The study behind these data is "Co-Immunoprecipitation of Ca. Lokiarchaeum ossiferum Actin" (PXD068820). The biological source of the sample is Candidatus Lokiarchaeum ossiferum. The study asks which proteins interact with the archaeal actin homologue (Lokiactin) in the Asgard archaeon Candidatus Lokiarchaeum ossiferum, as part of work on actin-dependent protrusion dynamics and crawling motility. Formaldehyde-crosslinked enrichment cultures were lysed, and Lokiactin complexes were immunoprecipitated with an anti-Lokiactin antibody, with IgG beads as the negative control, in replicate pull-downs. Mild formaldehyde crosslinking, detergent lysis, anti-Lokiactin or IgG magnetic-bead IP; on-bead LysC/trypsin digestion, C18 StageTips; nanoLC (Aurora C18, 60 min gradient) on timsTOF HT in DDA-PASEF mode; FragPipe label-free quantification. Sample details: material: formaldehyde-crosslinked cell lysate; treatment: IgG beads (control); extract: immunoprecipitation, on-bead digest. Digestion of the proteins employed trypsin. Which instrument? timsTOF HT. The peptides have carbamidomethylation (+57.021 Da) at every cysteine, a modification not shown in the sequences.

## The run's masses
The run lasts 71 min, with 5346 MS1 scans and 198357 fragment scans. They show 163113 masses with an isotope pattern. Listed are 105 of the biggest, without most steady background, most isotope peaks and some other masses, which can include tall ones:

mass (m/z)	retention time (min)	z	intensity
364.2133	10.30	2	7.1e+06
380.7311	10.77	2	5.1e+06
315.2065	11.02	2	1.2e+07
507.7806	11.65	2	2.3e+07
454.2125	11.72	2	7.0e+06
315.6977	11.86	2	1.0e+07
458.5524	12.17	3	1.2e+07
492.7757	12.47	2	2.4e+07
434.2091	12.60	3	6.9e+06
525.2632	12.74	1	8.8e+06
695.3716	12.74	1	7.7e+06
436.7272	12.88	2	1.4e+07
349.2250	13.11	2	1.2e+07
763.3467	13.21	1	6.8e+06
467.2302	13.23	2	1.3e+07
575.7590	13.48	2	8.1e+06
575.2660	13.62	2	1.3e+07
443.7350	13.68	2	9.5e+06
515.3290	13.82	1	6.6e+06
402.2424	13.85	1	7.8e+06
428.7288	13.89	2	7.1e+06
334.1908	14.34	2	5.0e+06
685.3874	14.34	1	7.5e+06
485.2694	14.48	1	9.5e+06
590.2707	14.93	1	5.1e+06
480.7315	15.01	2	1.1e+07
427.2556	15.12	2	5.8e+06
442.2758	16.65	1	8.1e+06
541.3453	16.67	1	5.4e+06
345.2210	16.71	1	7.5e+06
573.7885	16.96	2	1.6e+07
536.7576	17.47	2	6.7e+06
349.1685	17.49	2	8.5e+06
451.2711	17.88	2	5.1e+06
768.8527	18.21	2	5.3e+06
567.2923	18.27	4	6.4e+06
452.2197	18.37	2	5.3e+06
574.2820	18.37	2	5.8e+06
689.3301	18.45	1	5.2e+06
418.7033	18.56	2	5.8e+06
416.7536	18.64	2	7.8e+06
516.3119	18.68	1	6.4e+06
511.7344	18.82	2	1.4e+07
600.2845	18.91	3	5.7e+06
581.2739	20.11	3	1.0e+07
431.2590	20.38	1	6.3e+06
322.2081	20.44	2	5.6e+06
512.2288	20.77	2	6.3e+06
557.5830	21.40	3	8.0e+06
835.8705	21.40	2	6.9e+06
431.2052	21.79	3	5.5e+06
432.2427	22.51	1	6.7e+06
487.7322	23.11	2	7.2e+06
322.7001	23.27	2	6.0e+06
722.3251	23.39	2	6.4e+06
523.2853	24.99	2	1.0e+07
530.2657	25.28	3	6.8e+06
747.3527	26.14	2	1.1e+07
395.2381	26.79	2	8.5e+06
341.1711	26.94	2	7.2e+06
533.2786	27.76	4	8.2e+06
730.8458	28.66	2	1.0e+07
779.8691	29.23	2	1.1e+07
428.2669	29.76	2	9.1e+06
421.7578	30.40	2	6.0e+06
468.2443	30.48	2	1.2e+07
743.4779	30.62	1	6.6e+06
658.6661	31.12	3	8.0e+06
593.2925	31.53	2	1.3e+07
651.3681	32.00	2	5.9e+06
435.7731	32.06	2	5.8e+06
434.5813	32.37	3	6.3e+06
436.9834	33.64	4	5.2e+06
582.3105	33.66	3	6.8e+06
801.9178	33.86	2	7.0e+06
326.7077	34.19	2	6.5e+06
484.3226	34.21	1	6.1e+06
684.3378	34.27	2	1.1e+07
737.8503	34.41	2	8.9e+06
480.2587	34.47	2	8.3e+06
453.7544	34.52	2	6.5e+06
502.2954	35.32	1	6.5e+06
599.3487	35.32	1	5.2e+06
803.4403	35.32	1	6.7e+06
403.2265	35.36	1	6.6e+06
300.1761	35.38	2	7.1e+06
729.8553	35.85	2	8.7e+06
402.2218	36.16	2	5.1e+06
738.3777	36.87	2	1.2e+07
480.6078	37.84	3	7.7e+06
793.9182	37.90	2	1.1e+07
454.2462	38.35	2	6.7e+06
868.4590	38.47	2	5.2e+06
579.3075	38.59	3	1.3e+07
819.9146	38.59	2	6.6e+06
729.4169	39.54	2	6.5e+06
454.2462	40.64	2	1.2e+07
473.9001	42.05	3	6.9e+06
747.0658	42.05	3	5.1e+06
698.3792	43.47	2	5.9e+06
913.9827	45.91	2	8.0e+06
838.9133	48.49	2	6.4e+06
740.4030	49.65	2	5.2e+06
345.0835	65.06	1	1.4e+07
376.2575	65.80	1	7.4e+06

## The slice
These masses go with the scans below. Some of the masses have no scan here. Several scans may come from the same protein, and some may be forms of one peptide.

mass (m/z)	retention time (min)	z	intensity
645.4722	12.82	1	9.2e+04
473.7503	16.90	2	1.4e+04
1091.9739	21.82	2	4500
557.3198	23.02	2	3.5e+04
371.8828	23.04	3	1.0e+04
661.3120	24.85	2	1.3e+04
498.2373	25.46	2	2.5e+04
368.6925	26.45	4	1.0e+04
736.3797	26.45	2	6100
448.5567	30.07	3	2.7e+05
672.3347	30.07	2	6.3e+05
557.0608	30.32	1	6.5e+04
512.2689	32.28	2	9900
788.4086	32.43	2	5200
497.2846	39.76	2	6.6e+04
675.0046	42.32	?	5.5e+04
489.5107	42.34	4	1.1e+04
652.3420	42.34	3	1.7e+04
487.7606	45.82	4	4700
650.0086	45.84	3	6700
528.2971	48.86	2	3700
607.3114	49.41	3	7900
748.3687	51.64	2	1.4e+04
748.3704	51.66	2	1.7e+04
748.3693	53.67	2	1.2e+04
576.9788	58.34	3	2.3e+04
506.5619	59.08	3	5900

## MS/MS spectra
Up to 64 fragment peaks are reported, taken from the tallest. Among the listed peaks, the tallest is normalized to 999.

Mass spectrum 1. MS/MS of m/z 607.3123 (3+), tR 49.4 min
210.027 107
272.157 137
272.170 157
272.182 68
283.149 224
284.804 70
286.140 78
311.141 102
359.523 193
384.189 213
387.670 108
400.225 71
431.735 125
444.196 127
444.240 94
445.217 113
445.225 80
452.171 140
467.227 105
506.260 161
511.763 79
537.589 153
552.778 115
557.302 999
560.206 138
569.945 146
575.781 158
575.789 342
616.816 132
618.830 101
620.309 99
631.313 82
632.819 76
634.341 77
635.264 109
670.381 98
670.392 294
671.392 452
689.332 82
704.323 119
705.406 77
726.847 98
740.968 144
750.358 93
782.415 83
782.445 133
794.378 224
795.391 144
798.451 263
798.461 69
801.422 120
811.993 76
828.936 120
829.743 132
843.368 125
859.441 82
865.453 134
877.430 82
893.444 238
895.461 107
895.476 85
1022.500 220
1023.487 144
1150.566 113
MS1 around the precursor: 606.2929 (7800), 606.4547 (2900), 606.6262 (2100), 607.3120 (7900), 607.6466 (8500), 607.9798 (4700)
Fragment annotation:
y2 +PR: 272.170
y5 +LGD: 557.302
y6 +L: 670.392
y7 +Q: 798.451
y14++: 828.936
b2 +YF: 311.141
b6: 794.378
b7 +V: 893.444
b8 +E: 1022.500
b9 +Q: 1150.566
b9++: 575.781
y11-NH3++: 620.309
a2: 283.149
a7: 865.453
int LGD: 286.140
Likeliest peptide: YFRPTEVEQLLGDPR 0.99

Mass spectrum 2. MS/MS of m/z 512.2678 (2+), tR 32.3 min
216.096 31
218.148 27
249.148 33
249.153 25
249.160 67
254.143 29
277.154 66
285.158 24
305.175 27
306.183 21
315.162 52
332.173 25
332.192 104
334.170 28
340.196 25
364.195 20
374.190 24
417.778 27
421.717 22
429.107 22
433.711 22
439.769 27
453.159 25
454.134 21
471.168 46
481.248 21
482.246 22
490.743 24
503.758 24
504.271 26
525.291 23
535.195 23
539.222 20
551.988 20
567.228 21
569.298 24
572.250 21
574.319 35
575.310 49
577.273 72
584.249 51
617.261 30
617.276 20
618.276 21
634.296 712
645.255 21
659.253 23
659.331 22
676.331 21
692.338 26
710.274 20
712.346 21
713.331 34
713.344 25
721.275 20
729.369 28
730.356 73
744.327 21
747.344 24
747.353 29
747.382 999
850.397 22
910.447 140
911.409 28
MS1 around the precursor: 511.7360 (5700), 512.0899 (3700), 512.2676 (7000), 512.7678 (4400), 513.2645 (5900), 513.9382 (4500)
Fragment annotation:
y2 +AK: 218.148
y3 +N: 332.192
y5 +NM: 577.273
y6 +G: 634.296
y7 +L: 747.382
y7++: 374.190
y8 +Y: 910.447
b2 +LY: 277.154
b6: 692.338
y3-NH3: 315.162
y6-NH3: 617.276
y7-NH3: 730.356
a2: 249.160
precursor-NH3++: 503.758
Likeliest peptide: LYLGNMNAK 0.99

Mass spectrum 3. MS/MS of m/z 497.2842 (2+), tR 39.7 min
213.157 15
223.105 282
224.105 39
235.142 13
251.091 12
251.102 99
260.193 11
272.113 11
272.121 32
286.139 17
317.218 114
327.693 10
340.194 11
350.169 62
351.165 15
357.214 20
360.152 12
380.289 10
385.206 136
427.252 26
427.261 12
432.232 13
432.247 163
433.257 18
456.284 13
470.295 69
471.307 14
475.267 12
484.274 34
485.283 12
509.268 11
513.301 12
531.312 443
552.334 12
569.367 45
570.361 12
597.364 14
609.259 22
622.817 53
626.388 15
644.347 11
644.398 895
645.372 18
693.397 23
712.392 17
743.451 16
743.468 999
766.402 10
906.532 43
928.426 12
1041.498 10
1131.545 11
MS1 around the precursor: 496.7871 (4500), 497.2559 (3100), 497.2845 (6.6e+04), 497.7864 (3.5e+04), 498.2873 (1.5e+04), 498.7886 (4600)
Fragment annotation:
y2 +IK: 260.193
y3 +G: 317.218
y4 +D: 432.247
y5 +V: 531.312
y6 +L: 644.398
y7 +V: 743.468
y8 +Y: 906.532
b2 +SY: 251.102
b3 +V: 350.169
y5-H2O: 513.301
y6-H2O: 626.388
a2: 223.105
int VL: 213.157
int DGI: 286.139
int LVDG: 385.206
int VLVD: 427.252
Likeliest peptide: SYVLVDGIK 0.99

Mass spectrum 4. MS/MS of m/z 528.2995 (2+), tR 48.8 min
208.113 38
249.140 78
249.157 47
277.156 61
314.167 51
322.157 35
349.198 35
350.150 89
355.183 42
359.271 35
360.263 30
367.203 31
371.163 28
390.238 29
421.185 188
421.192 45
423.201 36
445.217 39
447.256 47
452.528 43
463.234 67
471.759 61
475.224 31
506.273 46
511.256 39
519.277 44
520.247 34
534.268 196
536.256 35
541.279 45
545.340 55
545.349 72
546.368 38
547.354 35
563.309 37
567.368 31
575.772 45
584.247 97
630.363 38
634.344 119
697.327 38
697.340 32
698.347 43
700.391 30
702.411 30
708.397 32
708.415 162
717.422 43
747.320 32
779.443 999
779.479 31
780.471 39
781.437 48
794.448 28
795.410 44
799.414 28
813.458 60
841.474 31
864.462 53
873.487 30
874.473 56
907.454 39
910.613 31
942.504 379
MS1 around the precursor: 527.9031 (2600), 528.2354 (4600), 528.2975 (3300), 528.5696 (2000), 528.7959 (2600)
Fragment annotation:
y3 +IVK: 359.271
y4 +W: 545.349
y5 +Y: 708.415
y6 +A: 779.443
y7 +Y: 942.504
y7++: 471.759
b2 +LY: 277.156
b4 +AY: 511.256
b5 +W: 697.340
a2: 249.157
int YW-CO: 322.157
int YW: 350.150
int AYW: 421.192
int YWI: 463.234
Likeliest peptide: LYAYWIVK 0.98

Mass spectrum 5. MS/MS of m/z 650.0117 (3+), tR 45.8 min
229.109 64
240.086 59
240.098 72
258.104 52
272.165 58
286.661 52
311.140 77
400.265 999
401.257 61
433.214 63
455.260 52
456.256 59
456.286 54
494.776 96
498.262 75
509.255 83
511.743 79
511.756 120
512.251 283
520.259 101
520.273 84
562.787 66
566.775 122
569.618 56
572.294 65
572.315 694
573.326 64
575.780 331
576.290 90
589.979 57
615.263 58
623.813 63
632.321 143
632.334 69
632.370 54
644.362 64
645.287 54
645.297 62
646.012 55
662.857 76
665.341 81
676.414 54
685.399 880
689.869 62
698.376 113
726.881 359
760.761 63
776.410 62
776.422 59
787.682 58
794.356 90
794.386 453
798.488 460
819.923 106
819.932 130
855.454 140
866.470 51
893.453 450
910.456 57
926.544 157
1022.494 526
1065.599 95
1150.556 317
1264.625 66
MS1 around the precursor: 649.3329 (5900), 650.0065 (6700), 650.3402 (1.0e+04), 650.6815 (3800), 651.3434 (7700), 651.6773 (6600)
Relative to scan 1, the neutral mass is about 128.10 Da heavier. The peaks in common include that scan's b2, b6, b7, b8, b9 and b9++. Shifted by that mass: scan 1's y2 to 400.265 (y3 here), y5 to 685.399 (y6 here), y6 to 798.488 (y7 here), y7 to 926.544 (y8 here).
Fragment annotation:
y3 +PRK: 400.265
y5 +GD: 572.315
y5++: 286.661
y6 +L: 685.399
y7 +L: 798.488
y8 +Q: 926.544
b2 +YF: 311.140
b5 +RPT: 665.341
b6 +E: 794.386
b7 +V: 893.453
b8 +E: 1022.494
b8++: 511.756
b9 +Q: 1150.556
b9++: 575.780
b10++ +L: 632.321
y4-NH3: 498.262
y8-NH3++: 455.260
b9-H2O++: 566.775
b10-NH3++: 623.813
Likeliest peptide: YFRPTEVEQLLGDPRK 0.99

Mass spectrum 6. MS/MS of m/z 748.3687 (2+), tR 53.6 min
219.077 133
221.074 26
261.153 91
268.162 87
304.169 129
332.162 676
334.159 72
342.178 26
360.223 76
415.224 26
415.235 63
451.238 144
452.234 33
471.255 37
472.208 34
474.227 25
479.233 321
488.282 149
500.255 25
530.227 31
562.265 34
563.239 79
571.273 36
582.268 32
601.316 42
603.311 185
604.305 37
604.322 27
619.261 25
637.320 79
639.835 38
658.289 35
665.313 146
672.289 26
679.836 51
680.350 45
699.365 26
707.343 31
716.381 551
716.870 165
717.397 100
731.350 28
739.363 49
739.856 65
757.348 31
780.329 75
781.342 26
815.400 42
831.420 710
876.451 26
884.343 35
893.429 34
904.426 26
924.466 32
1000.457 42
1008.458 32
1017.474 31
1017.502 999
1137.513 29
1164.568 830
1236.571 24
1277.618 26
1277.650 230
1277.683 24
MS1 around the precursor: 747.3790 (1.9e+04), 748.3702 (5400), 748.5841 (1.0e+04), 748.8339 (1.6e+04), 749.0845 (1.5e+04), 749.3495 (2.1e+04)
Fragment annotation:
y2 +NK: 261.153
y3 +V: 360.223
y4 +Q: 488.282
y5 +D: 603.311
y6 +L: 716.381
y7 +D: 831.420
y8 +W: 1017.502
y9 +F: 1164.568
y10 +L: 1277.650
b2 +M[Oxidation]A: 219.077
b3 +L: 332.162
b4 +F: 479.233
b5 +W: 665.313
b6 +D: 780.329
b7 +L: 893.429
b8 +D: 1008.458
y4-NH3: 471.255
y6-NH3: 699.365
y8-NH3: 1000.457
y8-H2O++: 500.255
b4-CH4SO: 415.235
b5-CH4SO: 601.316
a3: 304.169
a4: 451.238
a5: 637.320
precursor-H2O++: 739.363
precursor-NH3++: 739.856
int QVN: 342.178
int WDLD: 530.227
int LFWD: 562.265
Likeliest peptide: M[Oxidation]ALFWDLDQVNK 0.99

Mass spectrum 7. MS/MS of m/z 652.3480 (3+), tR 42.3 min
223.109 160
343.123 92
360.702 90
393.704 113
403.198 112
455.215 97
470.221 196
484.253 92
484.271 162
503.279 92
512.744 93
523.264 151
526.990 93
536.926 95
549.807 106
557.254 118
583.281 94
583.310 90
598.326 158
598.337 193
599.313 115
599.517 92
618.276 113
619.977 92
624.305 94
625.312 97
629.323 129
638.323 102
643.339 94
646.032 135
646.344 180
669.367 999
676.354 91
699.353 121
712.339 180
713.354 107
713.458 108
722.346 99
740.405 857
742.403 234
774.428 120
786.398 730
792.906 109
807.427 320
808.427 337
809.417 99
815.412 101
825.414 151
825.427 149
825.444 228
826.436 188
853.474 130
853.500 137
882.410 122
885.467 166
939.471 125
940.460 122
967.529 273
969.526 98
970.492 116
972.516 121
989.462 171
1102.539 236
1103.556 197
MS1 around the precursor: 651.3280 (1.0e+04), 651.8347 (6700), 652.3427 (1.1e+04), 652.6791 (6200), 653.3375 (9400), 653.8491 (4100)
Fragment annotation:
y5: 598.326
y6 +A: 669.367
y7 +A: 740.405
y8 +L: 853.500
y9 +N: 967.529
y9++: 484.271
y14++: 792.906
b5: 583.310
b6 +E: 712.339
b7 +I: 825.427
b9 +YN: 1102.539
b7-H2O: 807.427
b8-H2O: 970.492
b10-H2O++: 599.313
precursor-H2O+++: 646.344
int PDEI: 455.215
int KPDE: 470.221
int PDEIY: 618.276
Likeliest peptide: EIKPDEIYNLAAQSHVK 0.99

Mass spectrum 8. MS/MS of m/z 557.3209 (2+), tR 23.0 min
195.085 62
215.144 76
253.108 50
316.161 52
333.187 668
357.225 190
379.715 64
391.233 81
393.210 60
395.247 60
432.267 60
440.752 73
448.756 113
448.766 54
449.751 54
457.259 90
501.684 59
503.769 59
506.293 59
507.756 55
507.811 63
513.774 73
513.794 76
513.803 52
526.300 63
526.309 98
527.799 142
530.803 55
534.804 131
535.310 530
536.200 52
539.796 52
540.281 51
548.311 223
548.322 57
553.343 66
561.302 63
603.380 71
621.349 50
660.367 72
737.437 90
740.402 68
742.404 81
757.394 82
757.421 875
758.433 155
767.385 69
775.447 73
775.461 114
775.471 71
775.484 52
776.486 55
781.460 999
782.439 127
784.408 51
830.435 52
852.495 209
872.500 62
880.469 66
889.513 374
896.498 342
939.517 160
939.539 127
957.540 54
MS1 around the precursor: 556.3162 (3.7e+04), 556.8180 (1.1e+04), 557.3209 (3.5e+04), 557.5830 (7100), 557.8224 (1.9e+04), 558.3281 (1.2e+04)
Fragment annotation:
y3 +ASR: 333.187
y5 +ID: 561.302
y6 +V: 660.367
y7 +P: 757.421
y8++ +R: 457.259
b3 +TVR: 357.225
b5 +PV: 553.343
b7 +ID: 781.460
b7++: 391.233
b8 +A: 852.495
b9 +S: 939.517
y3-NH3: 316.161
y7-NH3: 740.402
y8-NH3: 896.498
y8-NH3++: 448.756
precursor-H2O++: 548.322
Likeliest peptide: TVRPVIDASR 0.99

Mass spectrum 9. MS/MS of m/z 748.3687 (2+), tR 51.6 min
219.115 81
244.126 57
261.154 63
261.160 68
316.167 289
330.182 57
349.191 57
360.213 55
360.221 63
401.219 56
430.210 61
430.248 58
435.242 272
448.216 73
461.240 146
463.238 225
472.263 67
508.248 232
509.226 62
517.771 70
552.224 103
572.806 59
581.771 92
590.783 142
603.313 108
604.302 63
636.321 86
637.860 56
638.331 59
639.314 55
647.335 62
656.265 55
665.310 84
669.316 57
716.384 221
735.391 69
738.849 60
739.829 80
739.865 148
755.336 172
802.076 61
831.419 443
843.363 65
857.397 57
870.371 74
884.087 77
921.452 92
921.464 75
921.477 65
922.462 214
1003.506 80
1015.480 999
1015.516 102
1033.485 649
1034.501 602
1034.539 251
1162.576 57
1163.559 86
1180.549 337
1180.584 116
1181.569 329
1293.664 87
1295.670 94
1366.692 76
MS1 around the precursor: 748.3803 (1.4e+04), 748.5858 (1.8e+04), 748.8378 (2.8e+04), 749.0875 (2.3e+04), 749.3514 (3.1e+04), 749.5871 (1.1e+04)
The same precursor as scan 6, but 2 min earlier. A modification may sit on another residue here, which would move the fragments between the two sites. The peaks in common include scan 6's b5, y2, y3, y5, y6 and y7.
Fragment annotation:
y2 +NK: 261.154
y3 +V: 360.221
y5 +DQ: 603.313
y6 +L: 716.384
y7 +D: 831.419
y8 +W[Oxidation]: 1033.485
y9 +F: 1180.549
y9++: 590.783
y10 +L: 1293.664
y10++: 647.335
b3 +MAL: 316.167
b4 +F: 463.238
b5 +W[Oxidation]: 665.310
y2-NH3: 244.126
y8-H2O: 1015.480
y8-H2O++: 508.248
y9-NH3: 1163.559
y9-H2O++: 581.771
y10-H2O++: 638.331
a4: 435.242
precursor-NH3++: 739.865
int LF: 261.160
Likeliest peptide: MALFW[Oxidation]DLDQVNK 0.90

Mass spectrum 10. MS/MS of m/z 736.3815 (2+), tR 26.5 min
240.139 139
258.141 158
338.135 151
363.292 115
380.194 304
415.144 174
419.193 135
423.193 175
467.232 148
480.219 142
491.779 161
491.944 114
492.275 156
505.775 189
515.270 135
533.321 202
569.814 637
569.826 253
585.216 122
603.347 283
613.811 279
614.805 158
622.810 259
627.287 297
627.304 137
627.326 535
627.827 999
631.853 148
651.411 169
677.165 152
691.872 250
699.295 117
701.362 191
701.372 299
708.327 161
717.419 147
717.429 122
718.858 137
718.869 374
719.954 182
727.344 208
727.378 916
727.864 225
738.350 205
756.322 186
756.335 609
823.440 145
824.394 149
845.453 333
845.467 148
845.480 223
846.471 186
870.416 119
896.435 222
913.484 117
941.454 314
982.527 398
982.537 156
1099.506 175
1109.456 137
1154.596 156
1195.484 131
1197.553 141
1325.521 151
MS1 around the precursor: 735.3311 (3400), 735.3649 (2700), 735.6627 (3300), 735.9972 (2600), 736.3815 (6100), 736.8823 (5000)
Fragment annotation:
y5: 603.347
y7 +EL: 845.467
y8 +H: 982.527
y10++ +GV: 569.814
y11++ +D: 627.326
b6: 627.287
b7 +E: 756.335
b11: 1197.553
precursor-H2O++: 727.378
precursor-NH3++: 727.864
int HEL: 380.194
int FDGV: 419.193
Likeliest peptide: AFDGVHELAQEKK 0.99

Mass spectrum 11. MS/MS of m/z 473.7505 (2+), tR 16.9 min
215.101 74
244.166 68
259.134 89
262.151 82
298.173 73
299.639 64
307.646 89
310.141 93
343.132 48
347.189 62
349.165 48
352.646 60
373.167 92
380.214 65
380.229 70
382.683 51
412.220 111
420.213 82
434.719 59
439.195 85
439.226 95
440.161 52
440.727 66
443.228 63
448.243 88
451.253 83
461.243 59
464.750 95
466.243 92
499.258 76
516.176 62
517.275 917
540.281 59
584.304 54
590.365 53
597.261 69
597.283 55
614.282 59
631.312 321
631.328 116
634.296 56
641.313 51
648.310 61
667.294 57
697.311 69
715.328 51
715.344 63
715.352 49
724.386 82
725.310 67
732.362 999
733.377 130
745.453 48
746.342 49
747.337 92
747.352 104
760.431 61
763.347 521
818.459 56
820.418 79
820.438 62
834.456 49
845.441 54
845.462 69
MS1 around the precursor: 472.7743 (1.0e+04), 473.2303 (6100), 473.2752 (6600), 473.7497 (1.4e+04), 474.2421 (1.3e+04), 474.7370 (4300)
Fragment annotation:
y2 +SR: 262.151
y4 +GT: 420.213
y5 +P: 517.275
y6 +N: 631.312
y7 +T: 732.362
y8 +L: 845.441
b6: 584.304
y5-H2O: 499.258
y6-NH3: 614.282
y6-NH3++: 307.646
y7-NH3: 715.344
b3-H2O: 298.173
b4-H2O: 412.220
precursor-H2O++: 464.750
Likeliest peptide: TLTNPGTSR 0.99

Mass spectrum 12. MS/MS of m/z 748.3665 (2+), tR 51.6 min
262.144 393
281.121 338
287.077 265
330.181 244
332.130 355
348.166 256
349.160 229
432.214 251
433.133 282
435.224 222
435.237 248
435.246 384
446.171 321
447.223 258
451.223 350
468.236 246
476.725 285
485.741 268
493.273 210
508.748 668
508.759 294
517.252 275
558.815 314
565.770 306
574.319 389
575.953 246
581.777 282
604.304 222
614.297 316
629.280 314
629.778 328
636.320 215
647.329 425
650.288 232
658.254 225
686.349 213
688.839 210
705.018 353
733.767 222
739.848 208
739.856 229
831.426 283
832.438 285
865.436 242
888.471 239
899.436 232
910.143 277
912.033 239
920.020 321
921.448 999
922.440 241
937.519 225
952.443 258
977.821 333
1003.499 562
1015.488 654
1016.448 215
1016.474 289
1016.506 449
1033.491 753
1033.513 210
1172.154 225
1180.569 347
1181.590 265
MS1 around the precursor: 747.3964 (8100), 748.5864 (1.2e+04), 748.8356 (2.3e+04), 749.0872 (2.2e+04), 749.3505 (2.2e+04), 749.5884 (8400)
Same neutral mass and time as scan 9, whose y7, y8, y9 and y10++ are here too. So this is probably the same peptide, though this scan can't settle it alone.
Fragment annotation: none
Likeliest peptide: no peptide assigned

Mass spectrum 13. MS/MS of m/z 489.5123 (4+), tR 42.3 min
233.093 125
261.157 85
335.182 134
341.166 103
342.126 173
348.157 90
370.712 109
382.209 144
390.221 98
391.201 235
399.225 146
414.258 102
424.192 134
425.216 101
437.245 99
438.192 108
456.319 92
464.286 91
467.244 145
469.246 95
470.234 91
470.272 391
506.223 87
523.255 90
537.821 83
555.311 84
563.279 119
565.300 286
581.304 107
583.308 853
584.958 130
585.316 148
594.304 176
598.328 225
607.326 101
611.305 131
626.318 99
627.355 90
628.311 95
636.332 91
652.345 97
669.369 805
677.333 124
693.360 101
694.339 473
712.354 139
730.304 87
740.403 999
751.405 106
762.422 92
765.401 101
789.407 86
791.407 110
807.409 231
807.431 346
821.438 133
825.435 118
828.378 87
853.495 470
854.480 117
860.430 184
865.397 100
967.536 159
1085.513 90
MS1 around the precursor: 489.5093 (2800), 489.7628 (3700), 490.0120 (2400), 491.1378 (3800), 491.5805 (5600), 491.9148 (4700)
Same neutral mass as scan 7, at another charge and at about the same time. The peaks in common include that scan's b5, b6, b7, y5, y6, y7, y8 and y9.
Fragment annotation:
y4: 470.272
y5 +Q: 598.328
y6 +A: 669.369
y6++: 335.182
y7 +A: 740.403
y7++: 370.712
y8 +L: 853.495
y9 +N: 967.536
b5: 583.308
b6 +E: 712.354
b7 +I: 825.435
y5-NH3: 581.304
y6-NH3: 652.345
b5-H2O: 565.300
b6-H2O: 694.339
b7-H2O: 807.431
b9-NH3: 1085.513
a5: 555.311
int IYN: 391.201
int AQSH: 424.192
Likeliest peptide: EIKPDEIYNLAAQSHVK 0.99

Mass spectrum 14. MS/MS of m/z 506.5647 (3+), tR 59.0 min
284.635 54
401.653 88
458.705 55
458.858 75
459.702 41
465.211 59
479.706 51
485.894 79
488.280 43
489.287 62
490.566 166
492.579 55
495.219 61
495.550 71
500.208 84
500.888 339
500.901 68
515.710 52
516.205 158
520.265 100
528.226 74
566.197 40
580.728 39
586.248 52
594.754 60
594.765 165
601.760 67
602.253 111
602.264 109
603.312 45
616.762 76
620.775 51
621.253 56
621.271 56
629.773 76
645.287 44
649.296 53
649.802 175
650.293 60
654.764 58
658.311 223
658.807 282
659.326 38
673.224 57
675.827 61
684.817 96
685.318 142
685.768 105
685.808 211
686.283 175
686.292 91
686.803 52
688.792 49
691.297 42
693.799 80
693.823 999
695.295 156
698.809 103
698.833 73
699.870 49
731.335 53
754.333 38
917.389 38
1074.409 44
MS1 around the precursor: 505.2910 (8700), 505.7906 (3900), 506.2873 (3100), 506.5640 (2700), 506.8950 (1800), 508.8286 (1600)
Against scan 9, this peptide measures about 21.95 Da heavier. The peaks in common include that scan's y5. Moved by the same mass, divided by the ion's charge: that scan's y9++ to 601.760, y10++ to 658.311.
Fragment annotation:
y4: 488.280
y5 +D: 603.312
y8++ +WD[Cation:Ca]L: 528.226
y9++ +F: 601.760
y10++ +L: 658.311
y11++ +A: 693.823
y10-H2O++: 649.296
y10-NH3++: 649.802
y11-H2O++: 684.817
y11-NH3++: 685.318
precursor-NH3+++: 500.888
y10++ isotope: 658.807
Likeliest peptide: MALFWDLDQVNK and a calcium ion in place of two protons (+37.947 Da), position not fixed by the fragments 0.90

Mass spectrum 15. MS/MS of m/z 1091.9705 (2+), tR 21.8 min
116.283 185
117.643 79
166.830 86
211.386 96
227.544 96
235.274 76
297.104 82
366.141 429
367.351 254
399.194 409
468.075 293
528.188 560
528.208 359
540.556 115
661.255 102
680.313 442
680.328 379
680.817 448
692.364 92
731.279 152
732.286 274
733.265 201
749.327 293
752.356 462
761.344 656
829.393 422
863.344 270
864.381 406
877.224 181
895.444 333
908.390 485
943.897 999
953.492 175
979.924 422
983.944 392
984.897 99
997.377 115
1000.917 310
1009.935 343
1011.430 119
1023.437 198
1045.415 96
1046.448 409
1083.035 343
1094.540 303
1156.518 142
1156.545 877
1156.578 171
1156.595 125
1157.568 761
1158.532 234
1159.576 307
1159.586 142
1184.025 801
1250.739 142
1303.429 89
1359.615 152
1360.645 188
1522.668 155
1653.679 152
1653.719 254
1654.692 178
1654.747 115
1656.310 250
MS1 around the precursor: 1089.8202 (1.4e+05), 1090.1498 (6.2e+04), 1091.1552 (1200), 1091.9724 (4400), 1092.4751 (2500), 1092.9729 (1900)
Fragment annotation: none
Likeliest peptide: unidentified

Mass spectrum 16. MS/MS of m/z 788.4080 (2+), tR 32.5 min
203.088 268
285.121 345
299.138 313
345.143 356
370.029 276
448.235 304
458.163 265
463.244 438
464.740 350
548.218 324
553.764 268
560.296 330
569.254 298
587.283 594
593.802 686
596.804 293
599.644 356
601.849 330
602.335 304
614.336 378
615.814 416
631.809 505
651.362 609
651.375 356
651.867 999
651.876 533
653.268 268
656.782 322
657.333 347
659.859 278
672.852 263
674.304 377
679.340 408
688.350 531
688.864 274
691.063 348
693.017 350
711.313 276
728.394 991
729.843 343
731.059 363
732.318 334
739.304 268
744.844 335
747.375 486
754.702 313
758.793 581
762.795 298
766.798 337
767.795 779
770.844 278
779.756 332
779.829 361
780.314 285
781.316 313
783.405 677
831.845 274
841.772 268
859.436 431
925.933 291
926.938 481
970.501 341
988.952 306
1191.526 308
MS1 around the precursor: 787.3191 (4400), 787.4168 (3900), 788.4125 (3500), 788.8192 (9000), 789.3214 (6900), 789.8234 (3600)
Fragment annotation:
y6: 560.296
y8 +PA: 728.394
y13++: 631.809
y14++ +L: 688.350
b7: 747.375
y12-H2O++: 587.283
y14-H2O++: 679.340
Likeliest peptide: SILASM[Oxidation]QTPAVGEAGK 0.90

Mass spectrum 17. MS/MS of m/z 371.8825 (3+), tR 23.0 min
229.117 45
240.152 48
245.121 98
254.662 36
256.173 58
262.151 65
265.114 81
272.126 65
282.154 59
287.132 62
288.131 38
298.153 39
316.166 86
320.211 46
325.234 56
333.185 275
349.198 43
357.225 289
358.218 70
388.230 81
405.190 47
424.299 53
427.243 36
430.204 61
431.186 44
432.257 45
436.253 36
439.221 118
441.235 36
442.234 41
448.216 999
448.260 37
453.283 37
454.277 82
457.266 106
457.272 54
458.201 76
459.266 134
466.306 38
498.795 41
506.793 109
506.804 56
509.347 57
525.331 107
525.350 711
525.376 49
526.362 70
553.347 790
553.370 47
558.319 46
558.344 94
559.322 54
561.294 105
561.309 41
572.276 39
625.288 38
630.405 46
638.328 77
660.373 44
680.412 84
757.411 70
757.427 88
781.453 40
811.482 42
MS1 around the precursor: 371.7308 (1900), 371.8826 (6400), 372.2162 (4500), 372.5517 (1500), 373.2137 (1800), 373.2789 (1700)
Same neutral mass as scan 8, at another charge and at about the same time. Shared peaks include that scan's b3, b5, b7, y3, y5, y6, y7 and y8++.
Fragment annotation:
y2 +SR: 262.151
y3 +A: 333.185
y4 +D: 448.216
y5 +I: 561.294
y6 +V: 660.373
y7 +P: 757.427
y8++ +R: 457.266
y9++ +V: 506.793
b3 +TVR: 357.225
b4 +P: 454.277
b5 +V: 553.347
b7 +ID: 781.453
y2-NH3: 245.121
y3-NH3: 316.166
y4-H2O: 430.204
y4-NH3: 431.186
y8-H2O++: 448.260
a5: 525.350
int ID: 229.117
Likeliest peptide: TVRPVIDASR 0.99

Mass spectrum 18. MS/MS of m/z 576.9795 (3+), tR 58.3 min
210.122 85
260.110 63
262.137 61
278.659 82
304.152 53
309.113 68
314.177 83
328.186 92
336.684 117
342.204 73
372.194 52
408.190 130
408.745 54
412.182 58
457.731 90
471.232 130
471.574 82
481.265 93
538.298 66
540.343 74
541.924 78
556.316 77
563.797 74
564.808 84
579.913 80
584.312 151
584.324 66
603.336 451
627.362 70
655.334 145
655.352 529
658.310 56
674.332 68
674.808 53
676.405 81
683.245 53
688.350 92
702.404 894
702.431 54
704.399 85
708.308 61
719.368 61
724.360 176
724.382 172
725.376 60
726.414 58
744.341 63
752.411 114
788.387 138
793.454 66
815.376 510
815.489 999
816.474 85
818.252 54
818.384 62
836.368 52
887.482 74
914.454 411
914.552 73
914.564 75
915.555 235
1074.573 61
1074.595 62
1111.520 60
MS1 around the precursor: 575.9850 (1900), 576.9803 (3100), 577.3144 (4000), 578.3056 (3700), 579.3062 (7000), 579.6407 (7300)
Fragment annotation:
y2 +DK: 262.137
y5 +EVI: 603.336
y6 +V: 702.404
y7 +I: 815.489
y8 +V: 914.552
y9 +C: 1074.595
b5: 471.232
b6 +L: 584.312
b7 +A: 655.352
b7++: 328.186
b8 +C: 815.376
b8++: 408.190
b9 +V: 914.454
b9++: 457.731
b11++ +IV: 563.797
y10-NH3++: 564.808
a7: 627.362
int IVE: 342.204
Likeliest peptide: GREAGLACVIVEVIDK 0.99

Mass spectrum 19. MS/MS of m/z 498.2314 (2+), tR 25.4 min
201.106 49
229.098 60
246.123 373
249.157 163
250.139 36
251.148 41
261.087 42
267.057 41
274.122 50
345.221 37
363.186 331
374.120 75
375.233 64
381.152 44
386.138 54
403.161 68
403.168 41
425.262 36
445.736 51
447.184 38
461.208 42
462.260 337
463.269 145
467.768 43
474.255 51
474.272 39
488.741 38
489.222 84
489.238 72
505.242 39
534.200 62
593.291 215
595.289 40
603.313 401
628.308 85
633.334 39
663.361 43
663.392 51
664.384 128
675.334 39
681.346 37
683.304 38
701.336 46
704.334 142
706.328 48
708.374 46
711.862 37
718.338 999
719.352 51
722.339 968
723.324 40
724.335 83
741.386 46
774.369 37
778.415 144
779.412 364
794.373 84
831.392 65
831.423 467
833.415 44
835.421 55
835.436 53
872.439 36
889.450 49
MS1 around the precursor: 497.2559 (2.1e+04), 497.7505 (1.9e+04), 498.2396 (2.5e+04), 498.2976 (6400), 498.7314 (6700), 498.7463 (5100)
Fragment annotation:
y3 +SEK: 363.186
y4 +V: 462.260
y5 +M: 593.291
y6 +E: 722.339
y7 +I: 835.421
b2 +CI: 274.122
b3 +E: 403.168
b4 +M: 534.200
y6-H2O: 704.334
a2: 246.123
precursor-H2O++: 489.222
Likeliest peptide: CIEMVSEK 0.99

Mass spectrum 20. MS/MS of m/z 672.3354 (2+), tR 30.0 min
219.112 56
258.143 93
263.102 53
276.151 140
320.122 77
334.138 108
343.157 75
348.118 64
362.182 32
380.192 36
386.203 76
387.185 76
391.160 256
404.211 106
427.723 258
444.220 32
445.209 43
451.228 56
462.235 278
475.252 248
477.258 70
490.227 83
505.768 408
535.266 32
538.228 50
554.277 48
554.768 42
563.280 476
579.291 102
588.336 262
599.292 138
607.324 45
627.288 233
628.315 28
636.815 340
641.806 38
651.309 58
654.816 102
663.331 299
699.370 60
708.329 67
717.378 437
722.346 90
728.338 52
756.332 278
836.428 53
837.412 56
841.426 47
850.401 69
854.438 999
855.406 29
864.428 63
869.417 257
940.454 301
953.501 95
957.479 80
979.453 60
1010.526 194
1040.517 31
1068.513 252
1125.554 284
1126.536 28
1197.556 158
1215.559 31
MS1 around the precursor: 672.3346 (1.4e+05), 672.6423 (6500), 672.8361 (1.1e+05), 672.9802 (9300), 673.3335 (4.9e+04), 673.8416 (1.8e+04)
Relative to scan 10, the neutral mass is about 128.09 Da lighter. Recurring here: that scan's b6, b7 and b11. Shifted by that mass, divided by the ion's charge: that scan's y5 to 475.252 (y4 here), y7 to 717.378 (y6 here), y8 to 854.438 (y7 here), y10++ to 505.768 (y9++ here), y11++ to 563.280 (y10++ here).
Fragment annotation:
y3 +QEK: 404.211
y4 +A: 475.252
y5 +L: 588.336
y6 +E: 717.378
y7 +H: 854.438
y7++: 427.723
y8 +V: 953.501
y8++: 477.258
y9 +G: 1010.526
y9++: 505.768
y10 +D: 1125.554
y10++: 563.280
y11++ +F: 636.815
b2 +AF: 219.112
b3 +D: 334.138
b4 +G: 391.160
b5 +V: 490.227
b6 +H: 627.288
b7 +E: 756.332
b8 +L: 869.417
b9 +A: 940.454
b10 +Q: 1068.513
b11 +E: 1197.556
y2-H2O: 258.143
y3-H2O: 386.203
y3-NH3: 387.185
y6-H2O: 699.370
y7-H2O: 836.428
y7-NH3: 837.412
y10-H2O++: 554.277
y10-NH3++: 554.768
a5: 462.235
a6: 599.292
a7: 728.338
a8: 841.426
a10: 1040.517
precursor-H2O++: 663.331
int FD: 263.102
int FDG: 320.122
int HEL-H2O: 362.182
int HEL: 380.192
int HELA: 451.228
Likeliest peptide: AFDGVHELAQEK 0.99

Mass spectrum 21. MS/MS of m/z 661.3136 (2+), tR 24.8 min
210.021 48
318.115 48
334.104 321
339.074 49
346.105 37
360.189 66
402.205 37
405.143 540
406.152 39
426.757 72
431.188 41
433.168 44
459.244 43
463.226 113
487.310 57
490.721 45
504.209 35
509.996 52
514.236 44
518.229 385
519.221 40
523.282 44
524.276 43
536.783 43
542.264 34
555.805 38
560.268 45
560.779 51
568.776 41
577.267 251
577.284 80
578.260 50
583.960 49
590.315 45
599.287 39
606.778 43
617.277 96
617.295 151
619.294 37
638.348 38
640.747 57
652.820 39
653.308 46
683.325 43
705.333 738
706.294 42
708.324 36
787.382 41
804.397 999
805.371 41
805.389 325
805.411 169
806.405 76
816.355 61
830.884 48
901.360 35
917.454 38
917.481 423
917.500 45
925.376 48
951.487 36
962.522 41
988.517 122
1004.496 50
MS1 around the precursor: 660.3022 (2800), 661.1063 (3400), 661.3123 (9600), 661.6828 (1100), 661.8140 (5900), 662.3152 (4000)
Fragment annotation:
y4: 463.226
y5 +N: 577.267
y6 +Q: 705.333
y7 +V: 804.397
y8 +I: 917.481
y8++: 459.244
y9 +A: 988.517
b3 +SDM: 334.104
b4 +A: 405.143
b5 +I: 518.229
b6 +V: 617.295
b6-H2O: 599.287
Likeliest peptide: SDMAIVQNNSRS 0.99

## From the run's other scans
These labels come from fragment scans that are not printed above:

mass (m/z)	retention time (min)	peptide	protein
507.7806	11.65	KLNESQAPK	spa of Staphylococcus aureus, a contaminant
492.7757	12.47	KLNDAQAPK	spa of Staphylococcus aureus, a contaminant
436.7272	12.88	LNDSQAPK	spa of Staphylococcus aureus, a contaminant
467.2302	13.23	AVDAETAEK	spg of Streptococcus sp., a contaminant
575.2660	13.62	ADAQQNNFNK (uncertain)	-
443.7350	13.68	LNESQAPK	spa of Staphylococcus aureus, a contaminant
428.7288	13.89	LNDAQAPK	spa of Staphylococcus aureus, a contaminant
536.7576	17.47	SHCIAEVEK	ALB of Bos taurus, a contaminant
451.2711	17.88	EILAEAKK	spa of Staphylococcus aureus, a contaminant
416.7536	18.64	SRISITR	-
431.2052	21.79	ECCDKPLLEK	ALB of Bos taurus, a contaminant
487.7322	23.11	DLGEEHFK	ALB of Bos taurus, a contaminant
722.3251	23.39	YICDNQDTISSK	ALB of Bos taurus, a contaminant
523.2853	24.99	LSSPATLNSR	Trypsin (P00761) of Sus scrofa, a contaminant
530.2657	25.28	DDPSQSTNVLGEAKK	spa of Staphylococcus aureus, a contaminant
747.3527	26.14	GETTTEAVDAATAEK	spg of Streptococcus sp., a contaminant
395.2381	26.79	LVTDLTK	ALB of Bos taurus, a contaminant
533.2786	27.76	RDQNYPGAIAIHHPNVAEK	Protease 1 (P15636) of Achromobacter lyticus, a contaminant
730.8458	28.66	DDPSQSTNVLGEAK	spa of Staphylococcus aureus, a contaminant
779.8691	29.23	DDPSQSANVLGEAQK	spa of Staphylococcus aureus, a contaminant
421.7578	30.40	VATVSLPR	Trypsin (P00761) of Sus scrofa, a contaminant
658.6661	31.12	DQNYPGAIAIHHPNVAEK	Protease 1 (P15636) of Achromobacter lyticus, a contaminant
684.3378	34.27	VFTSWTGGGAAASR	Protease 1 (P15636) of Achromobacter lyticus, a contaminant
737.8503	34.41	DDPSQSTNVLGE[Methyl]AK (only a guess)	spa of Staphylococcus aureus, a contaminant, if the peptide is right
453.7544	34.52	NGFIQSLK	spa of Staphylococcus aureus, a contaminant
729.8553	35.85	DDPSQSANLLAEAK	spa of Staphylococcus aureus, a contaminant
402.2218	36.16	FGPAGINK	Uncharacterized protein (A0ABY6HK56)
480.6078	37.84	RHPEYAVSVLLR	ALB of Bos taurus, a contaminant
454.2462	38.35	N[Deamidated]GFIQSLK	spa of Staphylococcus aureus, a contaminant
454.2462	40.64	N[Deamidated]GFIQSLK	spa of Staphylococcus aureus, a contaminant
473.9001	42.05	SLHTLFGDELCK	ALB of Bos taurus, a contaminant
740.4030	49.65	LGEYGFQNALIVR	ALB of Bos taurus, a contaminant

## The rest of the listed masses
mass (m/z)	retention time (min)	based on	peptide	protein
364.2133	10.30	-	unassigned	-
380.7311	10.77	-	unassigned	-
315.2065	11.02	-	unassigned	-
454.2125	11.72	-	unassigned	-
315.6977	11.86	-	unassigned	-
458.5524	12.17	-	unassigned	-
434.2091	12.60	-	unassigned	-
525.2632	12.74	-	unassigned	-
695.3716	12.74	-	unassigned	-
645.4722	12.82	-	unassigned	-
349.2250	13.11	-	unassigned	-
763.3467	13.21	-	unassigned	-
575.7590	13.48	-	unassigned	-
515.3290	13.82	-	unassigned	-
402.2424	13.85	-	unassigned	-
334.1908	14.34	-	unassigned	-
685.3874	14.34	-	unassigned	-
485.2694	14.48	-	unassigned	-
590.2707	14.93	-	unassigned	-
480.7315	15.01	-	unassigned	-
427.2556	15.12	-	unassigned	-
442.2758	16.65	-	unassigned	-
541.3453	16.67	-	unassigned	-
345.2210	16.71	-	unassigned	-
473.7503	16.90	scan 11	TLTNPGTSR	PA14 domain-containing protein (A0ABY6HP10)
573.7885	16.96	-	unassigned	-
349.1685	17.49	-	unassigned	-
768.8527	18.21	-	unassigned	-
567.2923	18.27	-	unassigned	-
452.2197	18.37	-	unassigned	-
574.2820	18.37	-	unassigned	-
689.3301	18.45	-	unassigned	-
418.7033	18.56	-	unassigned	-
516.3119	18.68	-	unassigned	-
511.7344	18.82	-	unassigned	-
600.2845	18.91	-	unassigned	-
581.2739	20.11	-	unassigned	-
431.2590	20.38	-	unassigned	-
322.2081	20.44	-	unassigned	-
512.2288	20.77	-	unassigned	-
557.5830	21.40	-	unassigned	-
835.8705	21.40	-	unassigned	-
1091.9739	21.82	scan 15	unassigned	-
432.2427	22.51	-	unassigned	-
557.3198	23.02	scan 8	TVRPVIDASR	4Fe-4S ferredoxin-type domain-containing protein (A0ABY6HR70)
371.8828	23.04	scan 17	TVRPVIDASR	4Fe-4S ferredoxin-type domain-containing protein (A0ABY6HR70)
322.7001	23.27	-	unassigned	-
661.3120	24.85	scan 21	SDMAIVQNNSRS	gmd
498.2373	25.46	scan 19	CIEMVSEK	4Fe-4S ferredoxin-type domain-containing protein (A0ABY6HR70)
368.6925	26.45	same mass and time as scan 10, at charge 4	AFDGVHELAQEKK	Glutamate dehydrogenase (A0ABY6HZ48)
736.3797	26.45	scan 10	AFDGVHELAQEKK	Glutamate dehydrogenase (A0ABY6HZ48)
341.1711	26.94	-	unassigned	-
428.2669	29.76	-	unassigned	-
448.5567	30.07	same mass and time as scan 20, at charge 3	AFDGVHELAQEK	Glutamate dehydrogenase (A0ABY6HZ48)
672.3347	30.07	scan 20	AFDGVHELAQEK	Glutamate dehydrogenase (A0ABY6HZ48)
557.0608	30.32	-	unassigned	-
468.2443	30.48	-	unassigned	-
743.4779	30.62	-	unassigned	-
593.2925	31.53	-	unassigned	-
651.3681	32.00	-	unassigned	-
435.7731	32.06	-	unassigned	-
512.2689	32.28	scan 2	LYLGNMNAK	gmd
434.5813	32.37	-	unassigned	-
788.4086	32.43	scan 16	SILASM[Oxidation]QTPAVGEAGK	4Fe-4S ferredoxin-type domain-containing protein (A0ABY6HR70)
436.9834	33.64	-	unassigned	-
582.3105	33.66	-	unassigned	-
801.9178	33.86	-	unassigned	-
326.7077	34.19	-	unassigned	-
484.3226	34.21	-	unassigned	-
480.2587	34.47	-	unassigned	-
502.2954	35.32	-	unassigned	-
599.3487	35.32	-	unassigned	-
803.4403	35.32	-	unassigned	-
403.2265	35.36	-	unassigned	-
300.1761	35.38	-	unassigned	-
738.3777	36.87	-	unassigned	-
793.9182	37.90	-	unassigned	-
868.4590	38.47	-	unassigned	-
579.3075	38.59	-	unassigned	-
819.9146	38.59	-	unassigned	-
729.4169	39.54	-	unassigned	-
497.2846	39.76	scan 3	SYVLVDGIK	50S ribosomal protein L14e (A0ABY6HPX6)
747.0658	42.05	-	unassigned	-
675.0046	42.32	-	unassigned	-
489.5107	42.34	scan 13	EIKPDEIYNLAAQSHVK	gmd
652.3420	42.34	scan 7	EIKPDEIYNLAAQSHVK	gmd
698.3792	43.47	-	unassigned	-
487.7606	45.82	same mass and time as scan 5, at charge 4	YFRPTEVEQLLGDPRK	gmd
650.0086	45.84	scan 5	YFRPTEVEQLLGDPRK	gmd
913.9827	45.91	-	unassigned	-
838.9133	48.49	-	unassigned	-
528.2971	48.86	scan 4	LYAYWIVK	gmd
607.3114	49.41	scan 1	YFRPTEVEQLLGDPR	gmd
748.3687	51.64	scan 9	MALFW[Oxidation]DLDQVNK	Glutamate dehydrogenase (A0ABY6HZ48)
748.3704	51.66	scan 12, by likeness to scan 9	MALFW[Oxidation]DLDQVNK	Glutamate dehydrogenase (A0ABY6HZ48)
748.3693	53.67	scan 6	M[Oxidation]ALFWDLDQVNK	Glutamate dehydrogenase (A0ABY6HZ48)
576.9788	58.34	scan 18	GREAGLACVIVEVIDK	50S ribosomal protein L14e (A0ABY6HPX6)
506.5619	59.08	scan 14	MALFWDLDQVNK + a calcium ion in place of two protons (+37.947 Da) (site open)	Glutamate dehydrogenase (A0ABY6HZ48)
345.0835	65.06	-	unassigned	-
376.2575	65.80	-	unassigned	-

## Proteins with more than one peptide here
- Scans 1, 2, 4, 5, 7, 13 and 21: 6 peptides of GDP-mannose 4,6-dehydratase (gmd, A0ABY6HZN3). These scans cover residues 80-96, 165-172, 219-227, 304-319 and 343-354 of its 354 residues.
- Scans 3 and 18: 2 peptides of 50S ribosomal protein L14e (NEF87_001853, A0ABY6HPX6). These scans cover residues 15-39 of its 89 residues.
- Scans 6, 9, 10, 14 and 20: 3 peptides of Glutamate dehydrogenase (NEF87_004432, A0ABY6HZ48). These scans cover residues 360-371 and 380-392 of its 418 residues.
- Scans 8, 16, 17 and 19: 3 peptides of 4Fe-4S ferredoxin-type domain-containing protein (NEF87_002290, A0ABY6HR70). These scans cover residues 17-32, 38-47 and 97-104 of its 111 residues.